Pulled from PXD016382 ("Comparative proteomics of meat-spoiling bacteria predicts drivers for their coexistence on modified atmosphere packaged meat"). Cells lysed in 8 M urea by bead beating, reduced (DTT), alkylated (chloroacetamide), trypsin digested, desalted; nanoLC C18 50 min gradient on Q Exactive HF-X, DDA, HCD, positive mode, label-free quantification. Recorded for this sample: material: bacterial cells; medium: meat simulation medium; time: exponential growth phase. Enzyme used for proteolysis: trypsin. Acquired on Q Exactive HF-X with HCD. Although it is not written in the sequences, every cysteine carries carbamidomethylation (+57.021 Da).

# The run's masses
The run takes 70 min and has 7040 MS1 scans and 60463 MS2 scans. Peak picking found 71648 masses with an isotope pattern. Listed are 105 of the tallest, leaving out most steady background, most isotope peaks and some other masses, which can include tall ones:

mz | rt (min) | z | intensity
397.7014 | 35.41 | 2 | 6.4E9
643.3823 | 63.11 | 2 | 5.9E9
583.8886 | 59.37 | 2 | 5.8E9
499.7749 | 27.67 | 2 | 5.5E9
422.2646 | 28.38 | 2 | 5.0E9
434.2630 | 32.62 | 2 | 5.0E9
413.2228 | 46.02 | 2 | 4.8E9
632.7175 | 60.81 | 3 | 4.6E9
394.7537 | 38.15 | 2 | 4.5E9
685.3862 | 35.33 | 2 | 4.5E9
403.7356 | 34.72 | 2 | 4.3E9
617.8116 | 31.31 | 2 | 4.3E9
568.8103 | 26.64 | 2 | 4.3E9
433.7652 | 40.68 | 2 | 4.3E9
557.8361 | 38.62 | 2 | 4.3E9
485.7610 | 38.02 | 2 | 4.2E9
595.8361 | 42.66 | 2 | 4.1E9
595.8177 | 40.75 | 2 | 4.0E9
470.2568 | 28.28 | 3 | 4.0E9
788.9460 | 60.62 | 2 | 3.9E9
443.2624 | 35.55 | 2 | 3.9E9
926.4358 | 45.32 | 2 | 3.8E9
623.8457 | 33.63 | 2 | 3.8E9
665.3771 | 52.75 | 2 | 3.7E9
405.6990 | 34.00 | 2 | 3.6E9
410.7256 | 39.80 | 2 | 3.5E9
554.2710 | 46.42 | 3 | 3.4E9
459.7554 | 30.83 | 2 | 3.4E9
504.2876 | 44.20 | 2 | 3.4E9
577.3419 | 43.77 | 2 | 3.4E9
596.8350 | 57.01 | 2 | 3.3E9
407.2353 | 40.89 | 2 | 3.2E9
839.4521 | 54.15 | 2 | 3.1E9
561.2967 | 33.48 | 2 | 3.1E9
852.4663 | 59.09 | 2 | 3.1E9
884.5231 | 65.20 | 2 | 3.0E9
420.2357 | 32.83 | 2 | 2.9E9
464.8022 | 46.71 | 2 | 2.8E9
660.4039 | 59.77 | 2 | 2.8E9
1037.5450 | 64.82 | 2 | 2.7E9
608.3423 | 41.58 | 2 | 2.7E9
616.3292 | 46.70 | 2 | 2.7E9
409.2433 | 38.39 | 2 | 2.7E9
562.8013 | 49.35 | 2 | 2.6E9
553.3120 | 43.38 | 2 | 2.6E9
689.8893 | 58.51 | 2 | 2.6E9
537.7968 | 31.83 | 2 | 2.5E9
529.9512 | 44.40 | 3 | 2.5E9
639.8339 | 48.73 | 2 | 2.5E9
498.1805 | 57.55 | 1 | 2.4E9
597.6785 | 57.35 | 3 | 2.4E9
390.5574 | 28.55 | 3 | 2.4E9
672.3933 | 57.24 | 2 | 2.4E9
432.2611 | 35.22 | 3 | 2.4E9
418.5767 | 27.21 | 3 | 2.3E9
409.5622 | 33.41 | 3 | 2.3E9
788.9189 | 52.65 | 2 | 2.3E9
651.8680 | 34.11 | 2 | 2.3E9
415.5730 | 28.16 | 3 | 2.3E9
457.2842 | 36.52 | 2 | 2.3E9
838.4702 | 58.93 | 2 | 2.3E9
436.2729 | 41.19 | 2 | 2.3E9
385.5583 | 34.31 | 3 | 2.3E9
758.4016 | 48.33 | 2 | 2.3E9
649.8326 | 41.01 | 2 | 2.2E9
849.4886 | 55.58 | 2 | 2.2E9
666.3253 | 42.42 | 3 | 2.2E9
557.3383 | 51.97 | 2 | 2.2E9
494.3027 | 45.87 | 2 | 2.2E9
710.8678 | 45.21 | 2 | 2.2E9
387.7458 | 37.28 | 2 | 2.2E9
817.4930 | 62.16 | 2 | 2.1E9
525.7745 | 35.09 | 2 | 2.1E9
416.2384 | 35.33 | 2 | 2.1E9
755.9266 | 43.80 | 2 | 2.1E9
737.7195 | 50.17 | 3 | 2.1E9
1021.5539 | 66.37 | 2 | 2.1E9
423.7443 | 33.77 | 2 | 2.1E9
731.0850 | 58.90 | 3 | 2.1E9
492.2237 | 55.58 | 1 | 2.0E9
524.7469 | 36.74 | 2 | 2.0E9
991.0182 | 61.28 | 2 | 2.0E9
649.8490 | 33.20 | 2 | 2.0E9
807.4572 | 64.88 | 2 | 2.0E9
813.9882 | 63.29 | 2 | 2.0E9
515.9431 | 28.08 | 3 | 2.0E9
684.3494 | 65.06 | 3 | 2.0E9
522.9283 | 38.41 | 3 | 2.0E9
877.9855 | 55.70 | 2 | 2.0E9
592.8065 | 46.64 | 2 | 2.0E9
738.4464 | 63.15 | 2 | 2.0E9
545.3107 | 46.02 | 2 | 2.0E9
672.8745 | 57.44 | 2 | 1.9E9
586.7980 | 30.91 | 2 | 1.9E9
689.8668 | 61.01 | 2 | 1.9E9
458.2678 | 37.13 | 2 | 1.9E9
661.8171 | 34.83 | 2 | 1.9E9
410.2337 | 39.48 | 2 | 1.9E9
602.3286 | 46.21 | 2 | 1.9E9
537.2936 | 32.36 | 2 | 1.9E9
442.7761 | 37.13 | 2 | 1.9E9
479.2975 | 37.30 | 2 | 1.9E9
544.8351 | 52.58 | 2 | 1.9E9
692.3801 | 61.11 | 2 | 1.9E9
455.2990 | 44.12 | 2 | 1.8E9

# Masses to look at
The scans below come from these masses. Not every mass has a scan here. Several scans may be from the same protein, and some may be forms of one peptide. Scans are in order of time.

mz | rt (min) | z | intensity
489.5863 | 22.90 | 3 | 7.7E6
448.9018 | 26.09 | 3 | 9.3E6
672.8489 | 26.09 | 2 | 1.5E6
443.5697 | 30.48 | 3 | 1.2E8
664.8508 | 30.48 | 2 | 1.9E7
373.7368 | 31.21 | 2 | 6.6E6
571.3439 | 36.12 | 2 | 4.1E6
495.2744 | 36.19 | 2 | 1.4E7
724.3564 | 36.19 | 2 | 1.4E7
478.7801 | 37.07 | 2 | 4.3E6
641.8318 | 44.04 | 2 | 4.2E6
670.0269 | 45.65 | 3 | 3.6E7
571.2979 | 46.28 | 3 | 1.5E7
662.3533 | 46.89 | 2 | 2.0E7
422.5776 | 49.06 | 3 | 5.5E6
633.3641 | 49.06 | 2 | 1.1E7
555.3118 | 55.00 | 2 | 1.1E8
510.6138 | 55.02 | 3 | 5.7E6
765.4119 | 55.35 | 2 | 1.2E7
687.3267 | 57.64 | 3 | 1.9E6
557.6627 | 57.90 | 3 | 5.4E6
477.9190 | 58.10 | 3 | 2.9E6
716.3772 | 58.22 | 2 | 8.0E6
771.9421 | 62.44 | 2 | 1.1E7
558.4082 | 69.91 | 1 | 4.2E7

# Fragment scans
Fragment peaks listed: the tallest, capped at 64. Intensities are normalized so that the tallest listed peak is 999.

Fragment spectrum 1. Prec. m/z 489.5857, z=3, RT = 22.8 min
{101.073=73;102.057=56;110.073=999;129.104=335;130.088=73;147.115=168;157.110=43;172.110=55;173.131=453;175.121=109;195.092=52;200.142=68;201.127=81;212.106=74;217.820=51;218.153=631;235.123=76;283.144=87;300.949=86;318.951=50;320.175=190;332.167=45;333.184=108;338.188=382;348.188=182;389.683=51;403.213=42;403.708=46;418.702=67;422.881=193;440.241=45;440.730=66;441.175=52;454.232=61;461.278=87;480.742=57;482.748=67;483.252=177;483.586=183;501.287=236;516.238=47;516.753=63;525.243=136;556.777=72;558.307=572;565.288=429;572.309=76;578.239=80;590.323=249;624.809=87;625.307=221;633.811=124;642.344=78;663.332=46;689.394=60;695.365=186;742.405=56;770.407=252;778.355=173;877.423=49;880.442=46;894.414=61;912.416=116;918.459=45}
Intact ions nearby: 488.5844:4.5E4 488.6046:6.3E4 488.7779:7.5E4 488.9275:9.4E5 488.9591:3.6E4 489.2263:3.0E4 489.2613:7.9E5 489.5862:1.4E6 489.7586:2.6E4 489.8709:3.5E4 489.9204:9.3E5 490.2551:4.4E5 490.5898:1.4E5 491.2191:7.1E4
Peak annotations:
- immonium E, 102.057
- immonium H, 110.073
- y1-H2O, 129.104
- y1-NH3, 130.088
- y1, 147.115
- a2, 173.131
- y2-H2O, 200.142
- b2, 201.127
- internal PN, 212.106
- y2, 218.153
- internal HP, 235.123
- b3-H2O, 320.175
- b6++, 332.167
- y3, 333.184
- b3, 338.188
- b7++, 389.683
- y11+++, 422.881
- y4, 461.278
- parent-H2O+++, 483.586
- y9++, 516.753
- y10-NH3++, 556.777
- y10++, 565.288
- y5-H2O, 572.309
- y5, 590.323
- y11-H2O++, 624.809
- b11++, 625.307
- y11++, 633.811
- b6, 663.332
- y6, 689.394
- b7, 778.355
- b8, 877.423
- y8, 918.459
Assignment: SIHPNNDVEKDAK
Probability correct: 0.99
Source protein: DUF402 family protein (BTBSAS_260002, A0A1D2KWV4)
Another precursor seems to contribute: RPYAPGQHGPTQR (3+, m/z 488.93): y1 175.121, y4 501.287, y5 558.307, b6 642.344, y6 695.365, b7 770.407

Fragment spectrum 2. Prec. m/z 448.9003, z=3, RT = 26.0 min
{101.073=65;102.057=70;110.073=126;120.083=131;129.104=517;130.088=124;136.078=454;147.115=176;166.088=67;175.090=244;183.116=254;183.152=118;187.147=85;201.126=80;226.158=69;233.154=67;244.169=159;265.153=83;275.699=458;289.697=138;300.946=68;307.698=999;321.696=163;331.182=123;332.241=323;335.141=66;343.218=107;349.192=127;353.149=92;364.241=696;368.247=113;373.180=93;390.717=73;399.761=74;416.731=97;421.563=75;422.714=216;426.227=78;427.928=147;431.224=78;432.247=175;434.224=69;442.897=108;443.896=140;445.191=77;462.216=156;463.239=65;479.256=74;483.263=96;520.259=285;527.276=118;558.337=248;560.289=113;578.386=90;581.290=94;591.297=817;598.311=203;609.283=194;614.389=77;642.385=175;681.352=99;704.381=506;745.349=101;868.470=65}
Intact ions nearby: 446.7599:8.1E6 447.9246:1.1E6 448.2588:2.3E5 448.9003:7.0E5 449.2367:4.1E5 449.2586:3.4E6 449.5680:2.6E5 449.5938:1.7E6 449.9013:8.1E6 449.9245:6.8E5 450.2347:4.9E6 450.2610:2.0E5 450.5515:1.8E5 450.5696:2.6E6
Peak annotations:
- a1, 101.073
- immonium H, 110.073
- y6++, 373.180
- y7-CH4SO++, 390.717
- y7++, 422.714
- y3, 426.227
- parent-H2O+++, 442.897
- y8++, 479.256
- b5-H2O, 483.263
- b10-NH3++, 520.259
- y4, 527.276
- y5-NH3, 581.290
- y5, 598.311
- y6-CH4SO, 681.352
- y6, 745.349
Assignment: QGTTIVM(+15.99)ATHNR
Probability correct: 0.90
Source protein: Cell division ATP-binding protein FtsE (ftsE, A0A1D2LB10)

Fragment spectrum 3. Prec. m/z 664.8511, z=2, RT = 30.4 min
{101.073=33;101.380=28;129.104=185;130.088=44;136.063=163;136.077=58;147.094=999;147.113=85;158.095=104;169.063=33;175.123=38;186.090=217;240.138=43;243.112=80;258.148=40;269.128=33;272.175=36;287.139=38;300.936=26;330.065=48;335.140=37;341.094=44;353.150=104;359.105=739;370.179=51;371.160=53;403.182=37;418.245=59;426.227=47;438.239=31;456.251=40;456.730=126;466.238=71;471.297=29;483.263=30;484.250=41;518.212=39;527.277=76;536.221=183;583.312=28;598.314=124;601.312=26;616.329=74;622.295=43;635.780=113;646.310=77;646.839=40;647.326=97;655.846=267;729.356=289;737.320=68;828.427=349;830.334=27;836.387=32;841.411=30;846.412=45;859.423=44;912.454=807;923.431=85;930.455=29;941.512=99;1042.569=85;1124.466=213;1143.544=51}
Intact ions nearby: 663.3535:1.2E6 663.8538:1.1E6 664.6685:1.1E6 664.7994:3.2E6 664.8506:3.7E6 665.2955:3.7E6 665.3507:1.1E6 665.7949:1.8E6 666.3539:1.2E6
Against scan 2, this peptide measures about 15.99 Da lighter. The peaks in common include scan 2's y3, y4 and y5. Moved by the same mass: that scan's y6 to 729.356.
Peak annotations:
- a1, 101.073
- a2, 158.095
- b2-NH3, 169.063
- y1, 175.123
- b2, 186.090
- b3-H2O, 269.128
- b3, 287.139
- b4-H2O, 370.179
- b4-NH3, 371.160
- y3, 426.227
- b5-H2O, 483.263
- b5-NH3, 484.250
- y4, 527.277
- b6-NH3, 583.312
- y5, 598.314
- parent-H2O++, 655.846
- y6, 729.356
- y7, 828.427
- y8, 941.512
- y9, 1042.569
Assignment: QGTTIVMATHNR
Probability correct: 0.99
Source protein: Cell division ATP-binding protein FtsE (ftsE, A0A1D2LB10)
Another precursor seems to contribute: NAGYSVDGAM(+15.99)AEK (2+, m/z 664.80): y1 147.113, b3 243.112, y6 622.295, y7 737.320, y9 923.431

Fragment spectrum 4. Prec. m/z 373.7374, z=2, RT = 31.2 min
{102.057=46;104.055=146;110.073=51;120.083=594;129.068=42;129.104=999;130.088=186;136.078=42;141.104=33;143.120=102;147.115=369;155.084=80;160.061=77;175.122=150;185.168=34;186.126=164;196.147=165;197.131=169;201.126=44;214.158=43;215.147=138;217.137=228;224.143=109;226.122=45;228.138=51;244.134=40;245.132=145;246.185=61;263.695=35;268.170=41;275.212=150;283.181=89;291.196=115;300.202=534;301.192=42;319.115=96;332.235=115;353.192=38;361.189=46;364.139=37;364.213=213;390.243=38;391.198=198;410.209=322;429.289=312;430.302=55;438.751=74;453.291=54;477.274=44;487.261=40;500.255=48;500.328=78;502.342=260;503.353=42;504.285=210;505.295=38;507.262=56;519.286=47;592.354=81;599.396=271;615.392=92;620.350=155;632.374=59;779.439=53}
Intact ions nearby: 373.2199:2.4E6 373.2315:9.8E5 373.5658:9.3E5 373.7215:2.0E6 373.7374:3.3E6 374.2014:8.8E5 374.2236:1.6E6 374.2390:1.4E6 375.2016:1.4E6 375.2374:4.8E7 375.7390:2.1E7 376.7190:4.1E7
Peak annotations:
- immonium F, 120.083
- y1-H2O, 129.104
- y1-NH3, 130.088
- y1, 147.115
- a2, 217.137
- internal GIG, 228.138
- b2, 245.132
- internal PGI, 268.170
- y2, 275.212
- y6++, 300.202
- y3, 332.235
- internal PGIGK, 453.291
- y5, 502.342
- y6, 599.396
Assignment: FPGIGKK
Probability correct: 0.95
Source protein: Holliday junction branch migration complex subunit RuvA (ruvA, A0A1D2L474)
Another precursor seems to contribute: IKPFLEDKK (3+, m/z 373.23): y3 390.243, y4 519.286, y5 632.374, y6 779.439

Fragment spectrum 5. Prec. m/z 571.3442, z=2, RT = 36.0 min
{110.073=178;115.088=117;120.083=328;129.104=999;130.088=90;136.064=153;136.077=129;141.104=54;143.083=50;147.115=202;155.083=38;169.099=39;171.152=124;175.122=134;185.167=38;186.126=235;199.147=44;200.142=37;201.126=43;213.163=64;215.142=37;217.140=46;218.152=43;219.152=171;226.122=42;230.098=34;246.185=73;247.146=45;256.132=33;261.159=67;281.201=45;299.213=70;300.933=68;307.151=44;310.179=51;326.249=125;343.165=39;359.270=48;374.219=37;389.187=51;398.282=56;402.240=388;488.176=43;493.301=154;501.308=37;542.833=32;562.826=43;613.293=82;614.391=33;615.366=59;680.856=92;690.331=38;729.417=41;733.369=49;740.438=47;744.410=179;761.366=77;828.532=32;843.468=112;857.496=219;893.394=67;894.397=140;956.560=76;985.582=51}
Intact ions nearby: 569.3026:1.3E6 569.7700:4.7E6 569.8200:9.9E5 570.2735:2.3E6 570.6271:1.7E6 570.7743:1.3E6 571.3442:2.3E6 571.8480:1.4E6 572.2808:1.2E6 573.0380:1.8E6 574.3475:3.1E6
Peak annotations:
- y1-H2O, 129.104
- y1-NH3, 130.088
- y1, 147.115
- b2-NH3, 169.099
- b2, 186.126
- y2-H2O, 200.142
- y2-NH3, 201.126
- y2, 218.152
- b5-NH3++, 256.132
- b3-H2O, 281.201
- b3, 299.213
- internal IND, 343.165
- y4, 402.240
- y5, 501.308
- y10++, 542.833
- parent-NH3++, 562.826
- y6, 614.391
- y7, 729.417
- b7, 740.438
- y8, 843.468
- y9, 956.560
Assignment: GKINDLVPSAK
Probability correct: 0.90
Source protein: Holliday junction branch migration complex subunit RuvA (ruvA, A0A1D2L474)

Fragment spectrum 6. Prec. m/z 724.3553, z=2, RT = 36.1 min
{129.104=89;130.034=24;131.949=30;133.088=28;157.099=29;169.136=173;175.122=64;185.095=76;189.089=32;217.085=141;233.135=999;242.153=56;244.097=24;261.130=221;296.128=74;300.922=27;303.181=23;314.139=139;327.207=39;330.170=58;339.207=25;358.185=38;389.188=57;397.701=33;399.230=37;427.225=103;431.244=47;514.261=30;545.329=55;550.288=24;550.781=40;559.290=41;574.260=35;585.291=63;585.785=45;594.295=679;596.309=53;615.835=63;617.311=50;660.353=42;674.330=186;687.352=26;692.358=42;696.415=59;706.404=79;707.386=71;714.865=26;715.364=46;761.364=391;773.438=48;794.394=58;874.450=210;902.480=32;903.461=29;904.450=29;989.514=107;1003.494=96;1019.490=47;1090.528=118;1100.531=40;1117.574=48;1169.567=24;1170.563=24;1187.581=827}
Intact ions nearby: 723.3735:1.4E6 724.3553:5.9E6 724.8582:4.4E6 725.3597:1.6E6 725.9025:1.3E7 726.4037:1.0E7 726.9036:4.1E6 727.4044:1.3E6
Peak annotations:
- internal PS-CO, 157.099
- y1, 175.122
- internal PS, 185.095
- internal SE-CO, 189.089
- internal SE, 217.085
- a2, 233.135
- internal GGE, 244.097
- b2, 261.130
- internal PSE-H2O, 296.128
- y2, 303.181
- internal PSE, 314.139
- internal SEL, 330.170
- b3, 358.185
- internal LPSE, 427.225
- y3, 431.244
- internal PSELS, 514.261
- b5, 574.260
- y11-H2O++, 585.291
- y11-NH3++, 585.785
- y11++, 594.295
- y5, 617.311
- y6, 674.330
- b6, 687.352
- parent-CH4SO++, 692.358
- y7, 761.364
- y8, 874.450
- y9, 1003.494
- y10, 1090.528
- y11-H2O, 1169.567
- y11-NH3, 1170.563
- y11, 1187.581
Assignment: M(+15.99)LPSELSGGEQQR
Probability correct: 0.99
Source protein: Cell division ATP-binding protein FtsE (ftsE, A0A1D2LB10)

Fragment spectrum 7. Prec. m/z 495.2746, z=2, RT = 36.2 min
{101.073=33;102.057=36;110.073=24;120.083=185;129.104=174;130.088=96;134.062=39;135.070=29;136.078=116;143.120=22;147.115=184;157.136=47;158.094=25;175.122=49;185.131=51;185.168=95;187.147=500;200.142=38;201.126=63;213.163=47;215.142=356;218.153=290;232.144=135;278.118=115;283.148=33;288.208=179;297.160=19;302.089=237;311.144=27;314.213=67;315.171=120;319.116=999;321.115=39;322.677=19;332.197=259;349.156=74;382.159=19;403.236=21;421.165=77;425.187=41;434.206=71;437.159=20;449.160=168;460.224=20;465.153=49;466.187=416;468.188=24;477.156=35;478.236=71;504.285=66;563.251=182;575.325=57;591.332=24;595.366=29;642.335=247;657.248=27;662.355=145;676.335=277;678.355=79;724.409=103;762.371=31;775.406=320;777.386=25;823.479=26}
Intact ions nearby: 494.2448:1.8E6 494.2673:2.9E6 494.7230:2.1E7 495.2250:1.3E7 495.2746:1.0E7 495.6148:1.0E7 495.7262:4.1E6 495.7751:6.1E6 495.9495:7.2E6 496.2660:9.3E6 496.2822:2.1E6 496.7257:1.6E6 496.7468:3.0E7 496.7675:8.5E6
Peak annotations:
- immonium E, 102.057
- y1-NH3, 158.094
- y1, 175.122
- a2, 187.147
- b2, 215.142
- y2, 232.144
- b3, 314.213
- y4, 434.206
- y5, 563.251
- y6, 676.335
- y7, 775.406
Assignment: TLVIESDGR
Probability correct: 0.99
Source protein: DUF402 family protein (BTBSAS_260002, A0A1D2KWV4)

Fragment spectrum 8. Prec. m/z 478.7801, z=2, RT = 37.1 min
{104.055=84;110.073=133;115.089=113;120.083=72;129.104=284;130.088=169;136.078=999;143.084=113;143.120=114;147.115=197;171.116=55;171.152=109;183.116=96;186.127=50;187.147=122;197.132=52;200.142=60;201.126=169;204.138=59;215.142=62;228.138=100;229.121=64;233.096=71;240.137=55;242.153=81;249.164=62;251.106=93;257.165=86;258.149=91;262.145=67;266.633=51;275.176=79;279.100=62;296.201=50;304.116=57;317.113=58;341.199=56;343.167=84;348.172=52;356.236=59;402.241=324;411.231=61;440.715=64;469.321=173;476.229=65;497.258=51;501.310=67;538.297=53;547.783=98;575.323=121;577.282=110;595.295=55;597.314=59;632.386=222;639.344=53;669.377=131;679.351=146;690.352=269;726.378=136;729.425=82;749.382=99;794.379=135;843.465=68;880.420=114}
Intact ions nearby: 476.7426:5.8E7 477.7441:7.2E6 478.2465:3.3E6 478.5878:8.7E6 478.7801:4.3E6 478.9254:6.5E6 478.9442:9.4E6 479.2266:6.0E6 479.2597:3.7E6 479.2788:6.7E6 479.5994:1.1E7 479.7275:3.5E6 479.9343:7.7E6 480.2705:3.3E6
Relative to scan 5, the neutral mass is about 185.13 Da lighter. Recurring here: scan 5's y1, y4, y5, y7 and y8.
Peak annotations:
- y1-H2O, 129.104
- y1-NH3, 130.088
- y1, 147.115
- a2, 200.142
- y2-NH3, 201.126
- b2, 228.138
- y5-H2O++, 242.153
- b3, 343.167
- y4, 402.241
- y5, 501.310
- b5-NH3, 538.297
- y7, 729.425
- y8, 843.465
Assignment: INDLVPSAK
Probability correct: 0.99
Source protein: Holliday junction branch migration complex subunit RuvA (ruvA, A0A1D2L474)
Another precursor seems to contribute: KQVLYLDSNVQK (3+, m/z 478.94): b2 257.165, y2 275.176, b3 356.236, b4 469.321, y5 575.323, b5 632.386, y6 690.352

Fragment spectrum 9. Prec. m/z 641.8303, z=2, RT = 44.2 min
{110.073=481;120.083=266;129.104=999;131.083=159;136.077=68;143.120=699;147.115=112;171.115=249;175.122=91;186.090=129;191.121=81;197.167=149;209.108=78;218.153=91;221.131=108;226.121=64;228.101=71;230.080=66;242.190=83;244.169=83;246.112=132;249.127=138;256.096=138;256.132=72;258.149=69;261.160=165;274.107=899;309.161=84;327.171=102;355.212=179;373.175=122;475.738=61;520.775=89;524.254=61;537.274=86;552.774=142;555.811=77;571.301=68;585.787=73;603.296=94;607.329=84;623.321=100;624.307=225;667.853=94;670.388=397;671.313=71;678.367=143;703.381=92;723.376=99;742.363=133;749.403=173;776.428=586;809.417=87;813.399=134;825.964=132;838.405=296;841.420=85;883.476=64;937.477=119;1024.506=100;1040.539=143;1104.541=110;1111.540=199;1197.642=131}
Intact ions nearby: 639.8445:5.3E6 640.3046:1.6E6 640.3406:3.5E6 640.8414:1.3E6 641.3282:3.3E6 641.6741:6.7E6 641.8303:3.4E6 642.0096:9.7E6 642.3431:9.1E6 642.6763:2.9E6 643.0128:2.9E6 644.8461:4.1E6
Peak annotations: no ion series assigned
Assignment: no reliable match

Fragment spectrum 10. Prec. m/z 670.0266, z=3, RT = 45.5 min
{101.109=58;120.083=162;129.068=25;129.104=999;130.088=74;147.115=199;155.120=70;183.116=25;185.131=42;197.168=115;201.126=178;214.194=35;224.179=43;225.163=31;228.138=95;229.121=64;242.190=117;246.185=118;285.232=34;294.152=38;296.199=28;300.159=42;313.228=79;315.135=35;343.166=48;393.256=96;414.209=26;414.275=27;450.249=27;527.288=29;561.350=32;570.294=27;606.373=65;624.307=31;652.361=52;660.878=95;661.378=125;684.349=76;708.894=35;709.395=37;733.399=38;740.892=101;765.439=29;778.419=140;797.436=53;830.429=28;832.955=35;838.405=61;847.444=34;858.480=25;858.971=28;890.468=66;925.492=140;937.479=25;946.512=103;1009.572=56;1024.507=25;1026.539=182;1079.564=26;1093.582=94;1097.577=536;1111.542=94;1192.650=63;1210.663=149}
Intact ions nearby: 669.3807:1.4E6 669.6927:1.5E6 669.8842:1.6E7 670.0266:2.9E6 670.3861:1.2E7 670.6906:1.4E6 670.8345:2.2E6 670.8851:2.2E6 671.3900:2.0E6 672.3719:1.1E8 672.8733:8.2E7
Peak annotations: no ion series assigned
Assignment: no confident match

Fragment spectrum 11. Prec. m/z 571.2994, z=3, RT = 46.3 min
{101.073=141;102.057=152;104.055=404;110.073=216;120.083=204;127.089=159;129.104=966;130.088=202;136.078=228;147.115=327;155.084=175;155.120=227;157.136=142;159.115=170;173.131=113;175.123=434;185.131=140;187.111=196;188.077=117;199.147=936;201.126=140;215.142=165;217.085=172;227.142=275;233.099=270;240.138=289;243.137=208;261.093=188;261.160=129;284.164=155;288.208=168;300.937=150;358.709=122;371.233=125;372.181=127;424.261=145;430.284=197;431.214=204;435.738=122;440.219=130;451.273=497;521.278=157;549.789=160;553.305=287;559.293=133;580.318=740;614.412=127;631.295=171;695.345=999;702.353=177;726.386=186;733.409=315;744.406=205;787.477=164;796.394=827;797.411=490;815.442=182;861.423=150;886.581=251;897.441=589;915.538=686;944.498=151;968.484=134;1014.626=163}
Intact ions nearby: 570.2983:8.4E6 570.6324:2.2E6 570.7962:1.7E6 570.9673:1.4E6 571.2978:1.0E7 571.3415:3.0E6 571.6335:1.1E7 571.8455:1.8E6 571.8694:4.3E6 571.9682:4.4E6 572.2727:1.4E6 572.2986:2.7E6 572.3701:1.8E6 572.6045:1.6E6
Peak annotations:
- immonium E, 102.057
- immonium M, 104.055
- immonium Y, 136.078
- y1, 175.123
- a2, 233.099
- b2, 261.093
- y2, 288.208
- internal EKL, 371.233
- y7-H2O++, 440.219
- y3, 451.273
- y4, 580.318
- y5, 695.345
- b6-H2O, 726.386
- b6, 744.406
- y6, 796.394
- b7, 815.442
- y7, 897.441
- y8, 968.484
Assignment: MEKLELATTDEYIR
Probability correct: 0.99
Source protein: Holliday junction branch migration complex subunit RuvA (ruvA, A0A1D2L474)

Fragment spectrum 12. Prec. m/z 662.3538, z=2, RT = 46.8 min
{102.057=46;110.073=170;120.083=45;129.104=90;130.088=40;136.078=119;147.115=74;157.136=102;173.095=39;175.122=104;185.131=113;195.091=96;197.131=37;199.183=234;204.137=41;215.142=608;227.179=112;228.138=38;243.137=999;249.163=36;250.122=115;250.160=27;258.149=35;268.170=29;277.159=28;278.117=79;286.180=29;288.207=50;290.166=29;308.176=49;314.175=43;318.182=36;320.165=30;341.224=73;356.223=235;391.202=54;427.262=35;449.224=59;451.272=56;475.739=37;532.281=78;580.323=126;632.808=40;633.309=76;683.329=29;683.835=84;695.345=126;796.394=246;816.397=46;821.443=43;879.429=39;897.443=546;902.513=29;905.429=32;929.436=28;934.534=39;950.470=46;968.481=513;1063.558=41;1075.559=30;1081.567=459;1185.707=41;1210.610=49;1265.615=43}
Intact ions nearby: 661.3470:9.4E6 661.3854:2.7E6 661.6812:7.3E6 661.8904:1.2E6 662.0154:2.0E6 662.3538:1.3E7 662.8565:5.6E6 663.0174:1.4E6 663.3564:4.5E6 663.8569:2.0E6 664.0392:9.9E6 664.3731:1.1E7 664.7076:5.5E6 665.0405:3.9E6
Against scan 11, the neutral mass is about 388.18 Da lighter. Shared peaks include scan 11's y1, y2, y3, y5, y6, y7 and y8. Moved by the same mass: that scan's b6 to 356.223 (b3 here), b7 to 427.262 (b4 here).
Peak annotations:
- immonium E, 102.057
- immonium Y, 136.078
- internal LA-CO, 157.136
- internal AT, 173.095
- y1, 175.122
- internal LA, 185.131
- a2, 215.142
- b2, 243.137
- internal YI-CO, 249.163
- internal LAT-H2O, 268.170
- internal YI, 277.159
- internal LAT, 286.180
- y2, 288.207
- internal ELA, 314.175
- b3, 356.223
- b4, 427.262
- y7++, 449.224
- y3, 451.272
- y8-H2O++, 475.739
- y9-H2O++, 532.281
- y5, 695.345
- y6, 796.394
- y7-H2O, 879.429
- y7, 897.443
- y8-H2O, 950.470
- y8, 968.481
- y9-H2O, 1063.558
- y9, 1081.567
- y10, 1210.610
Assignment: LELATTDEYIR
Probability correct: 0.99
Source protein: Holliday junction branch migration complex subunit RuvA (ruvA, A0A1D2L474)

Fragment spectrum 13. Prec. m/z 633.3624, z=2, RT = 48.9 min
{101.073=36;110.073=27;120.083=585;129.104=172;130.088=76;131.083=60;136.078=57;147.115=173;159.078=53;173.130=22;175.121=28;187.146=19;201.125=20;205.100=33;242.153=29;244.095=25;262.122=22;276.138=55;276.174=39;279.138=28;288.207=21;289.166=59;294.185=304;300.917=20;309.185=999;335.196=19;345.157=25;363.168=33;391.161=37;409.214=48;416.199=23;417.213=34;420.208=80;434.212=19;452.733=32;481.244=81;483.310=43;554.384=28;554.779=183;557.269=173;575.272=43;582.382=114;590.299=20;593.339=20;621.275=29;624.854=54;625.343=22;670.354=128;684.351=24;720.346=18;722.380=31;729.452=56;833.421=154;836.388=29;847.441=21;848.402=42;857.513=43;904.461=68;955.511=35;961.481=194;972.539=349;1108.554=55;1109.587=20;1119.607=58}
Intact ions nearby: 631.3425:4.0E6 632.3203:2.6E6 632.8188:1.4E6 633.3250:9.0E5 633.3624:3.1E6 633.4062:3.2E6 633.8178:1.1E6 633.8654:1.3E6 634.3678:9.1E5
Peak annotations:
- immonium Q, 101.073
- immonium F, 120.083
- y1-H2O, 129.104
- y1-NH3, 130.088
- y1, 147.115
- y2-H2O, 276.174
- y2, 294.185
- y3, 409.214
- b5, 483.310
- a6, 554.384
- b6, 582.382
- parent-NH3++, 624.854
- y5, 684.351
- b7, 729.452
- b8, 857.513
- b9-NH3, 955.511
- b9, 972.539
- b10, 1119.607
Assignment: RGIGVVFQDFK
Probability correct: 0.99
Source protein: Cell division ATP-binding protein FtsE (ftsE, A0A1D2LB10)

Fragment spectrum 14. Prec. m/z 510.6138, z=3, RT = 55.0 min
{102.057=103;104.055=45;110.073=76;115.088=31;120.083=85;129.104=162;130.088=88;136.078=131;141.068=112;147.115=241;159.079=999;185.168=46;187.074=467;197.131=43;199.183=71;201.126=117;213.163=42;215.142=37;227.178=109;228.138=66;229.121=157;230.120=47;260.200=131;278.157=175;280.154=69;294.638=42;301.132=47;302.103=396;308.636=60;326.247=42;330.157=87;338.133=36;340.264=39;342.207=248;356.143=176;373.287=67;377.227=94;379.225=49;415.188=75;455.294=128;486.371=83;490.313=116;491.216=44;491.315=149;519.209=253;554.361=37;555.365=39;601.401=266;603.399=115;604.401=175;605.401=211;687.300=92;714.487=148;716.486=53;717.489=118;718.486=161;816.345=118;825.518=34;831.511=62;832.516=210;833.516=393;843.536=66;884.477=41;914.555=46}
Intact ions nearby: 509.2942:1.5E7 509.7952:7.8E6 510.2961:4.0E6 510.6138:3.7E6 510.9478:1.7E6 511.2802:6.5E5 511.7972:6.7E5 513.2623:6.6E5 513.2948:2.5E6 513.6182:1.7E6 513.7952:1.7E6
Peak annotations:
- immonium E, 102.057
- immonium M, 104.055
- immonium H, 110.073
- y1-H2O, 129.104
- y1-NH3, 130.088
- immonium Y, 136.078
- y1, 147.115
- y2, 260.200
- b5++, 308.636
- b3-H2O, 338.133
- internal LIL, 340.264
- internal IDL, 342.207
- b3, 356.143
- y3, 373.287
- internal IDLI, 455.294
- y4, 486.371
- a4, 491.216
- b4, 519.209
- y5, 601.401
- b6, 687.300
- y6, 714.487
- b7, 816.345
- y7-H2O, 825.518
- y7, 843.536
Assignment: SMHYPAEIDLILK
Probability correct: 0.99
Source protein: DUF402 family protein (BTBSAS_260002, A0A1D2KWV4)

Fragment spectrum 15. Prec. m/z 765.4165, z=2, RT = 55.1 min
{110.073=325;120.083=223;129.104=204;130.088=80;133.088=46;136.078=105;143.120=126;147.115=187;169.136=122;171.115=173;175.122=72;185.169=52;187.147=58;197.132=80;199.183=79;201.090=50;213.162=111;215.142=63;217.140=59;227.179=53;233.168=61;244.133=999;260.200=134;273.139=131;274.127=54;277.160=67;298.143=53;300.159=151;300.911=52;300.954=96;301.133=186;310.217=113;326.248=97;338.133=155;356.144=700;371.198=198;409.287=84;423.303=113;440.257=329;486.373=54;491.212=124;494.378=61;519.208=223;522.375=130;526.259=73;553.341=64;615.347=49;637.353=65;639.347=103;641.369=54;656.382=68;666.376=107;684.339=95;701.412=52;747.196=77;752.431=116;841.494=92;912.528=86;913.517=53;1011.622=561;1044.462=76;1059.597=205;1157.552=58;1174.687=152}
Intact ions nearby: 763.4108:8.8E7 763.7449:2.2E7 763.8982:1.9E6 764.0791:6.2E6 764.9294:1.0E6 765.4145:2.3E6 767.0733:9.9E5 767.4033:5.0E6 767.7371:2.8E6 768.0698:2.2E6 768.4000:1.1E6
The same neutral mass as scan 14, in a different charge state and at about the same time. Shared peaks include that scan's b3, b4, y1, y2 and y4.
Peak annotations:
- immonium H, 110.073
- y1-H2O, 129.104
- y1-NH3, 130.088
- immonium Y, 136.078
- y1, 147.115
- y2, 260.200
- internal PAE, 298.143
- b3-H2O, 338.133
- b3, 356.144
- y4, 486.373
- a4, 491.212
- b4, 519.208
- internal PAEID, 526.259
- internal PAEIDL, 639.347
- y11++, 656.382
- y9, 1011.622
- b9, 1044.462
- b10, 1157.552
- y10, 1174.687
Assignment: SMHYPAEIDLILK
Probability correct: 0.99
Source protein: DUF402 family protein (BTBSAS_260002, A0A1D2KWV4)

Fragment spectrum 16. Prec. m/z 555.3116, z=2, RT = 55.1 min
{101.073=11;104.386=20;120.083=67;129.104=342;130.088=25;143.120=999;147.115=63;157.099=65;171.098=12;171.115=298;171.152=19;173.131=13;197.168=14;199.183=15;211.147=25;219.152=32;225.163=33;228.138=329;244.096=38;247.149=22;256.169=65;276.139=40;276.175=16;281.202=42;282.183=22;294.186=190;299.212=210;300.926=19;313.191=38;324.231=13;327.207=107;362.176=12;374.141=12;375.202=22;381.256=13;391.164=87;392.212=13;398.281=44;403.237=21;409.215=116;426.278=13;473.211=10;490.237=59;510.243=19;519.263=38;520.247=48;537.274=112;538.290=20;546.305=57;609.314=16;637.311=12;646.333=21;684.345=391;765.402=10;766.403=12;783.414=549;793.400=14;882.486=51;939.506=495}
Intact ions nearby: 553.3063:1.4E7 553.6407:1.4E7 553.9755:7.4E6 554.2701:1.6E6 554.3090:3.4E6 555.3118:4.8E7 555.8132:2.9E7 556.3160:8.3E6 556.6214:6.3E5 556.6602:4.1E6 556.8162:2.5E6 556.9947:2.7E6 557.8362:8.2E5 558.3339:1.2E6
Relative to scan 13, the neutral mass is about 156.10 Da lighter. Recurring here: that scan's y1, y2, y3 and y5. Shifted by that mass: that scan's b5 to 327.207 (b4 here), b6 to 426.278 (b5 here).
Peak annotations:
- immonium Q, 101.073
- immonium F, 120.083
- y1-H2O, 129.104
- y1-NH3, 130.088
- a2, 143.120
- y1, 147.115
- internal GV, 157.099
- b2, 171.115
- internal VF-CO, 219.152
- b3, 228.138
- internal QD, 244.096
- internal VF, 247.149
- internal GVV, 256.169
- internal FQ, 276.139
- y2-H2O, 276.175
- y2, 294.186
- a4, 299.212
- b4, 327.207
- internal FQD, 391.164
- y6++, 392.212
- a5, 398.281
- internal GVVF, 403.237
- y3, 409.215
- b5, 426.278
- internal VFQD, 490.237
- y4-H2O, 519.263
- y4-NH3, 520.247
- y4, 537.274
- parent-H2O++, 546.305
- y5, 684.345
- y6-H2O, 765.402
- y6, 783.414
- y7, 882.486
- y8, 939.506
Assignment: GIGVVFQDFK
Probability correct: 0.99
Source protein: Cell division ATP-binding protein FtsE (ftsE, A0A1D2LB10)

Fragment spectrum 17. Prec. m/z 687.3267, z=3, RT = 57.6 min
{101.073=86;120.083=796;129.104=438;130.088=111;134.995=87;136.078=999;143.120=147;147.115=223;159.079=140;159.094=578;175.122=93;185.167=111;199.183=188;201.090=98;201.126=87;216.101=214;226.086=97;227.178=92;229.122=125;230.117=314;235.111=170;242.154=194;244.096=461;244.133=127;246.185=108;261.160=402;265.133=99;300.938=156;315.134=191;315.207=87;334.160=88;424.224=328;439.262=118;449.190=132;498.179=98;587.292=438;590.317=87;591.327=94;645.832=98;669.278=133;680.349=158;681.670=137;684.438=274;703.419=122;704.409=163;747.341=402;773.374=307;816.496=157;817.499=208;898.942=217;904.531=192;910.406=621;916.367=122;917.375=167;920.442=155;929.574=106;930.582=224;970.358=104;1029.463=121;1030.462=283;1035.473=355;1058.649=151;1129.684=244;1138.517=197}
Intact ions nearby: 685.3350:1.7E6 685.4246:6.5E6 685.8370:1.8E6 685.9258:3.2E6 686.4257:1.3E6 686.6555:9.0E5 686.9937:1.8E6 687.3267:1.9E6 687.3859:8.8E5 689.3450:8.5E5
Peak annotations:
- immonium F, 120.083
- y1-H2O, 129.104
- y1-NH3, 130.088
- immonium Y, 136.078
- y1, 147.115
- immonium W, 159.094
- internal ID-CO, 201.126
- internal ID, 229.122
- internal FS, 235.111
- y2-NH3, 244.133
- y2, 261.160
- internal FW, 334.160
- y3, 424.224
- internal DFW, 449.190
- y4, 587.292
- b7, 747.341
- y5, 773.374
- b8, 910.406
- y6, 920.442
- y7, 1035.473
- b10, 1138.517
Assignment: KGPFSDDYIDFWYYNK with an M+2 precursor
Probability correct: 0.99
Source protein: DUF402 family protein (BTBSAS_260002, A0A1D2KWV4)

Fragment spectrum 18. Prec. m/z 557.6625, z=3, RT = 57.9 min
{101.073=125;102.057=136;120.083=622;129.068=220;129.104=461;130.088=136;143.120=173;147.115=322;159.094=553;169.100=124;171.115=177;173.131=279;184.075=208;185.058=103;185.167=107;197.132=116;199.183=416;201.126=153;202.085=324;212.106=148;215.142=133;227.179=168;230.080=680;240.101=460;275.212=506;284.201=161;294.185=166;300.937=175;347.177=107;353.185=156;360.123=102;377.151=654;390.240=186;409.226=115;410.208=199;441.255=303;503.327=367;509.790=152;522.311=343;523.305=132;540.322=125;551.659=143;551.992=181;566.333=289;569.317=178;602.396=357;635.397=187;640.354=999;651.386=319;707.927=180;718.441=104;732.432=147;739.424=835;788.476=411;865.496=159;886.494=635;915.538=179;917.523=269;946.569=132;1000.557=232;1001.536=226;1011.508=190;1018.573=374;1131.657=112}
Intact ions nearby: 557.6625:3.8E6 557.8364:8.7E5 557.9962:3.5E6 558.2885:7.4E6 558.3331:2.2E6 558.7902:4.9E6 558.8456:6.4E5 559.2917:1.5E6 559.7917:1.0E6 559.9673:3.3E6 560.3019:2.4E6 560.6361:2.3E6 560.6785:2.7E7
Peak annotations:
- a1, 101.073
- immonium E, 102.057
- y1-H2O, 129.104
- y1-NH3, 130.088
- y1, 147.115
- immonium W, 159.094
- b2-NH3, 240.101
- y2, 275.212
- internal LGI, 284.201
- b3-NH3, 353.185
- y3, 390.240
- b4-H2O, 409.226
- b4-NH3, 410.208
- y4, 503.327
- y8++, 509.790
- b5-H2O, 522.311
- b5, 540.322
- parent-H2O+++, 551.659
- parent-NH3+++, 551.992
- y9++, 566.333
- y5, 602.396
- b6-H2O, 635.397
- y11++, 651.386
- y12++, 707.927
- y6, 788.476
- b8-H2O, 865.496
- y7, 917.523
- y8-H2O, 1000.557
- y8-NH3, 1001.536
- y8, 1018.573
- y9, 1131.657
Assignment: QQLGILTEWVLDKK
Probability correct: 0.99
Source protein: DUF402 family protein (BTBSAS_260002, A0A1D2KWV4)

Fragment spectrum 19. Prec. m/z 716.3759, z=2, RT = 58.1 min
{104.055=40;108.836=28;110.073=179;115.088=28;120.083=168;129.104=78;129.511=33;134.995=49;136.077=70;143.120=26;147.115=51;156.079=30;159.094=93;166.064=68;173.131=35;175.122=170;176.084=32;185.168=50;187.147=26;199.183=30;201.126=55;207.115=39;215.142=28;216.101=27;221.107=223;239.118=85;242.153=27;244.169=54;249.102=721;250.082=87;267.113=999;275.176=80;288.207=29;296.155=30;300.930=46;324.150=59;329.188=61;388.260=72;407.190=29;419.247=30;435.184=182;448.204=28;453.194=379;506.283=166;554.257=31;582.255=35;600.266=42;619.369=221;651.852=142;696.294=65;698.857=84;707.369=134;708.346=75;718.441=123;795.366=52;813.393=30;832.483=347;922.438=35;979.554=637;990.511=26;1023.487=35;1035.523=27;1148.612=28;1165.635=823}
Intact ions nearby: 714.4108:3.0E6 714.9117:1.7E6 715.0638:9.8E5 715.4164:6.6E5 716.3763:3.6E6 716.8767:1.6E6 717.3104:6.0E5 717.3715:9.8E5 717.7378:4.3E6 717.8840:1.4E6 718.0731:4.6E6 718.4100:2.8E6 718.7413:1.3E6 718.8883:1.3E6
Peak annotations:
- immonium M, 104.055
- immonium H, 110.073
- immonium F, 120.083
- immonium W, 159.094
- internal IS-CO, 173.131
- y1, 175.122
- internal IS, 201.126
- a2, 239.118
- b2-H2O, 249.102
- b2, 267.113
- y2, 288.207
- internal HW-CO, 296.155
- internal HW, 324.150
- b6++, 407.190
- y3, 419.247
- b3-H2O, 435.184
- internal WFN, 448.204
- b3, 453.194
- y4, 506.283
- b4-H2O, 582.255
- b4, 600.266
- y5, 619.369
- y10++, 651.852
- b5-H2O, 696.294
- parent-H2O++, 707.369
- y6, 718.441
- b6-H2O, 795.366
- y7, 832.483
- y8, 979.554
- y9-NH3, 1148.612
- y9, 1165.635
Assignment: EHWFNVISMIR
Probability correct: 0.99
Source protein: DUF402 family protein (BTBSAS_260002, A0A1D2KWV4)

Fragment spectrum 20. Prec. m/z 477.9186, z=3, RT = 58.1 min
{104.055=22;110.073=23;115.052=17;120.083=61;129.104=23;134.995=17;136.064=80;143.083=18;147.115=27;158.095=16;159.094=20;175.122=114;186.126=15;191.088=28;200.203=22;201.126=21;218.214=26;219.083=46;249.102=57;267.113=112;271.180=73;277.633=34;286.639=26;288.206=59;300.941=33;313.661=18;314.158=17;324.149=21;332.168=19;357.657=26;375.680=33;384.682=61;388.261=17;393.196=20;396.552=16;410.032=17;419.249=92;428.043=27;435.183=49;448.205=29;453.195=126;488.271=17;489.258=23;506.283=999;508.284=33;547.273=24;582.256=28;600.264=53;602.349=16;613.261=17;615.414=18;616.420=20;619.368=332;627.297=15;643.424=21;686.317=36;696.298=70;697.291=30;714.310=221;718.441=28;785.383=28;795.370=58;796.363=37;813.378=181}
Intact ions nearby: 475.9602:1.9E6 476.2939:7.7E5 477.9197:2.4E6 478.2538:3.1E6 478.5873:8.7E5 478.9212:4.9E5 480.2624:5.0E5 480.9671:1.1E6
Same neutral mass as scan 19, at another charge and at about the same time. The peaks in common include that scan's b3, b4, y1, y2, y3, y4, y5 and y6.
Peak annotations:
- immonium M, 104.055
- immonium H, 110.073
- immonium F, 120.083
- y1-NH3, 158.095
- immonium W, 159.094
- y1, 175.122
- internal SM-CO, 191.088
- internal IS, 201.126
- internal SM, 219.083
- b2-H2O, 249.102
- b2, 267.113
- y2-NH3, 271.180
- y2, 288.206
- internal ISM-H2O, 314.158
- internal HW, 324.149
- internal ISM, 332.168
- b5++, 357.657
- y3, 419.249
- b3-H2O, 435.183
- internal WFN, 448.205
- b3, 453.195
- y4-H2O, 488.271
- y4-NH3, 489.258
- y4, 506.283
- internal WFNV, 547.273
- b4-H2O, 582.256
- b4, 600.264
- y5-NH3, 602.349
- y5, 619.368
- a5, 686.317
- b5-H2O, 696.298
- b5-NH3, 697.291
- b5, 714.310
- y6, 718.441
- a6, 785.383
- b6-H2O, 795.370
- b6, 813.378
Assignment: EHWFNVISMIR
Probability correct: 0.99
Source protein: DUF402 family protein (BTBSAS_260002, A0A1D2KWV4)

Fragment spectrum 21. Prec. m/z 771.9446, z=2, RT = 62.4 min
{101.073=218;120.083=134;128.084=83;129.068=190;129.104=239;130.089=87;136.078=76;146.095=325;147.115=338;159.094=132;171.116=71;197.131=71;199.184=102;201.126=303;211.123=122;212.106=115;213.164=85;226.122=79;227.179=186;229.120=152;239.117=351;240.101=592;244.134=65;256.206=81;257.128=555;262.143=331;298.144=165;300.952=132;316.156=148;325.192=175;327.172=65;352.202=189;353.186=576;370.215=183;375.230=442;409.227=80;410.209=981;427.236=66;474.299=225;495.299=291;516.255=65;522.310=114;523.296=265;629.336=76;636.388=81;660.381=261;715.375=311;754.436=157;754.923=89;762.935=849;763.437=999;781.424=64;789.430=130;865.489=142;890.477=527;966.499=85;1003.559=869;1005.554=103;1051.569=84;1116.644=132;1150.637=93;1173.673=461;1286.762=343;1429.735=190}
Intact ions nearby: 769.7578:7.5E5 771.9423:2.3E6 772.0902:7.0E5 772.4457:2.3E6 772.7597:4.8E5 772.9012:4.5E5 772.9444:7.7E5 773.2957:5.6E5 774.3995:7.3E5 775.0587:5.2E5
Against scan 18, the neutral mass is about 128.09 Da lighter. Recurring here: scan 18's y1. Shifted by that mass: scan 18's y3 to 262.143 (y2 here), y4 to 375.230 (y3 here), y5 to 474.299 (y4 here), y6 to 660.381 (y5 here), y7 to 789.430 (y6 here).
Peak annotations:
- a1, 101.073
- y1-H2O, 129.104
- y1-NH3, 130.089
- y1, 147.115
- immonium W, 159.094
- internal LG, 171.116
- internal IL-CO, 199.184
- internal LD-CO, 201.126
- internal VL, 213.164
- internal IL, 227.179
- internal LD, 229.120
- b2-H2O, 239.117
- b2-NH3, 240.101
- y2-H2O, 244.134
- b2, 257.128
- y2, 262.143
- b3-H2O, 352.202
- b3-NH3, 353.186
- b3, 370.215
- y3, 375.230
- b4-H2O, 409.227
- b4-NH3, 410.209
- b4, 427.236
- y4, 474.299
- internal TEWV, 516.255
- b5-H2O, 522.310
- b5-NH3, 523.296
- y5, 660.381
- parent-H2O++, 762.935
- parent-H2O++ isotope, 763.437
- y6, 789.430
- b8-H2O, 865.489
- y7, 890.477
- y8, 1003.559
- b9-H2O, 1051.569
- y9, 1116.644
- b10-H2O, 1150.637
- y10, 1173.673
- y11, 1286.762
Assignment: QQLGILTEWVLDK
Probability correct: 0.99
Source protein: DUF402 family protein (BTBSAS_260002, A0A1D2KWV4)

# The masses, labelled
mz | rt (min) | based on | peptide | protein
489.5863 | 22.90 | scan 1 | SIHPNNDVEKDAK | DUF402 family protein (A0A1D2KWV4)
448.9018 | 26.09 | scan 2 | QGTTIVM(+15.99)ATHNR | ftsE
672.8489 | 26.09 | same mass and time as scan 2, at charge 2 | QGTTIVM(+15.99)ATHNR | ftsE
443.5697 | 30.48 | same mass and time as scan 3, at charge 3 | QGTTIVMATHNR | ftsE
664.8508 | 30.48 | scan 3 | QGTTIVMATHNR | ftsE
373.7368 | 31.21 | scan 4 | FPGIGKK | ruvA
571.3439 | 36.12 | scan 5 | GKINDLVPSAK | ruvA
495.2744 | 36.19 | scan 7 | TLVIESDGR | DUF402 family protein (A0A1D2KWV4)
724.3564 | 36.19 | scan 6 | M(+15.99)LPSELSGGEQQR | ftsE
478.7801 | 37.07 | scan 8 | INDLVPSAK | ruvA
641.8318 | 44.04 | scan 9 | unknown | -
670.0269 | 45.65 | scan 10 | unknown | -
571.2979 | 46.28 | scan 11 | MEKLELATTDEYIR | ruvA
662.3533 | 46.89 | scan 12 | LELATTDEYIR | ruvA
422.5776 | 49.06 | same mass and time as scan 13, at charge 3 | RGIGVVFQDFK | ftsE
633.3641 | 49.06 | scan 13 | RGIGVVFQDFK | ftsE
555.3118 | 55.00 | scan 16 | GIGVVFQDFK | ftsE
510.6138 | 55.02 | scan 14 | SMHYPAEIDLILK | DUF402 family protein (A0A1D2KWV4)
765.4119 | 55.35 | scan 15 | SMHYPAEIDLILK | DUF402 family protein (A0A1D2KWV4)
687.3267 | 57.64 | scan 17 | KGPFSDDYIDFWYYNK with an M+2 precursor | DUF402 family protein (A0A1D2KWV4)
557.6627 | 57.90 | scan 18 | QQLGILTEWVLDKK | DUF402 family protein (A0A1D2KWV4)
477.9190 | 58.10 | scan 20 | EHWFNVISMIR | DUF402 family protein (A0A1D2KWV4)
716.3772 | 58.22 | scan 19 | EHWFNVISMIR | DUF402 family protein (A0A1D2KWV4)
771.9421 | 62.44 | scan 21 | QQLGILTEWVLDK | DUF402 family protein (A0A1D2KWV4)
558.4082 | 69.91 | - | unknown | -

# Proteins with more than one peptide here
- Scans 1, 7, 14, 15, 17, 18, 19, 20 and 21: 7 peptides of DUF402 family protein (BTBSAS_260002, A0A1D2KWV4). These scans cover residues 45-53, 68-78, 130-171 and 174-186 of its 187 residues.
- Scans 2, 3, 6, 13 and 16: 4 peptides of Cell division ATP-binding protein FtsE (ftsE, A0A1D2LB10). These scans cover residues 79-89, 133-145 and 186-197 of its 228 residues.
- Scans 4, 5, 8, 11 and 12: 5 peptides of Holliday junction branch migration complex subunit RuvA (ruvA, A0A1D2L474). These scans cover residues 112-118, 129-139 and 175-188 of its 196 residues.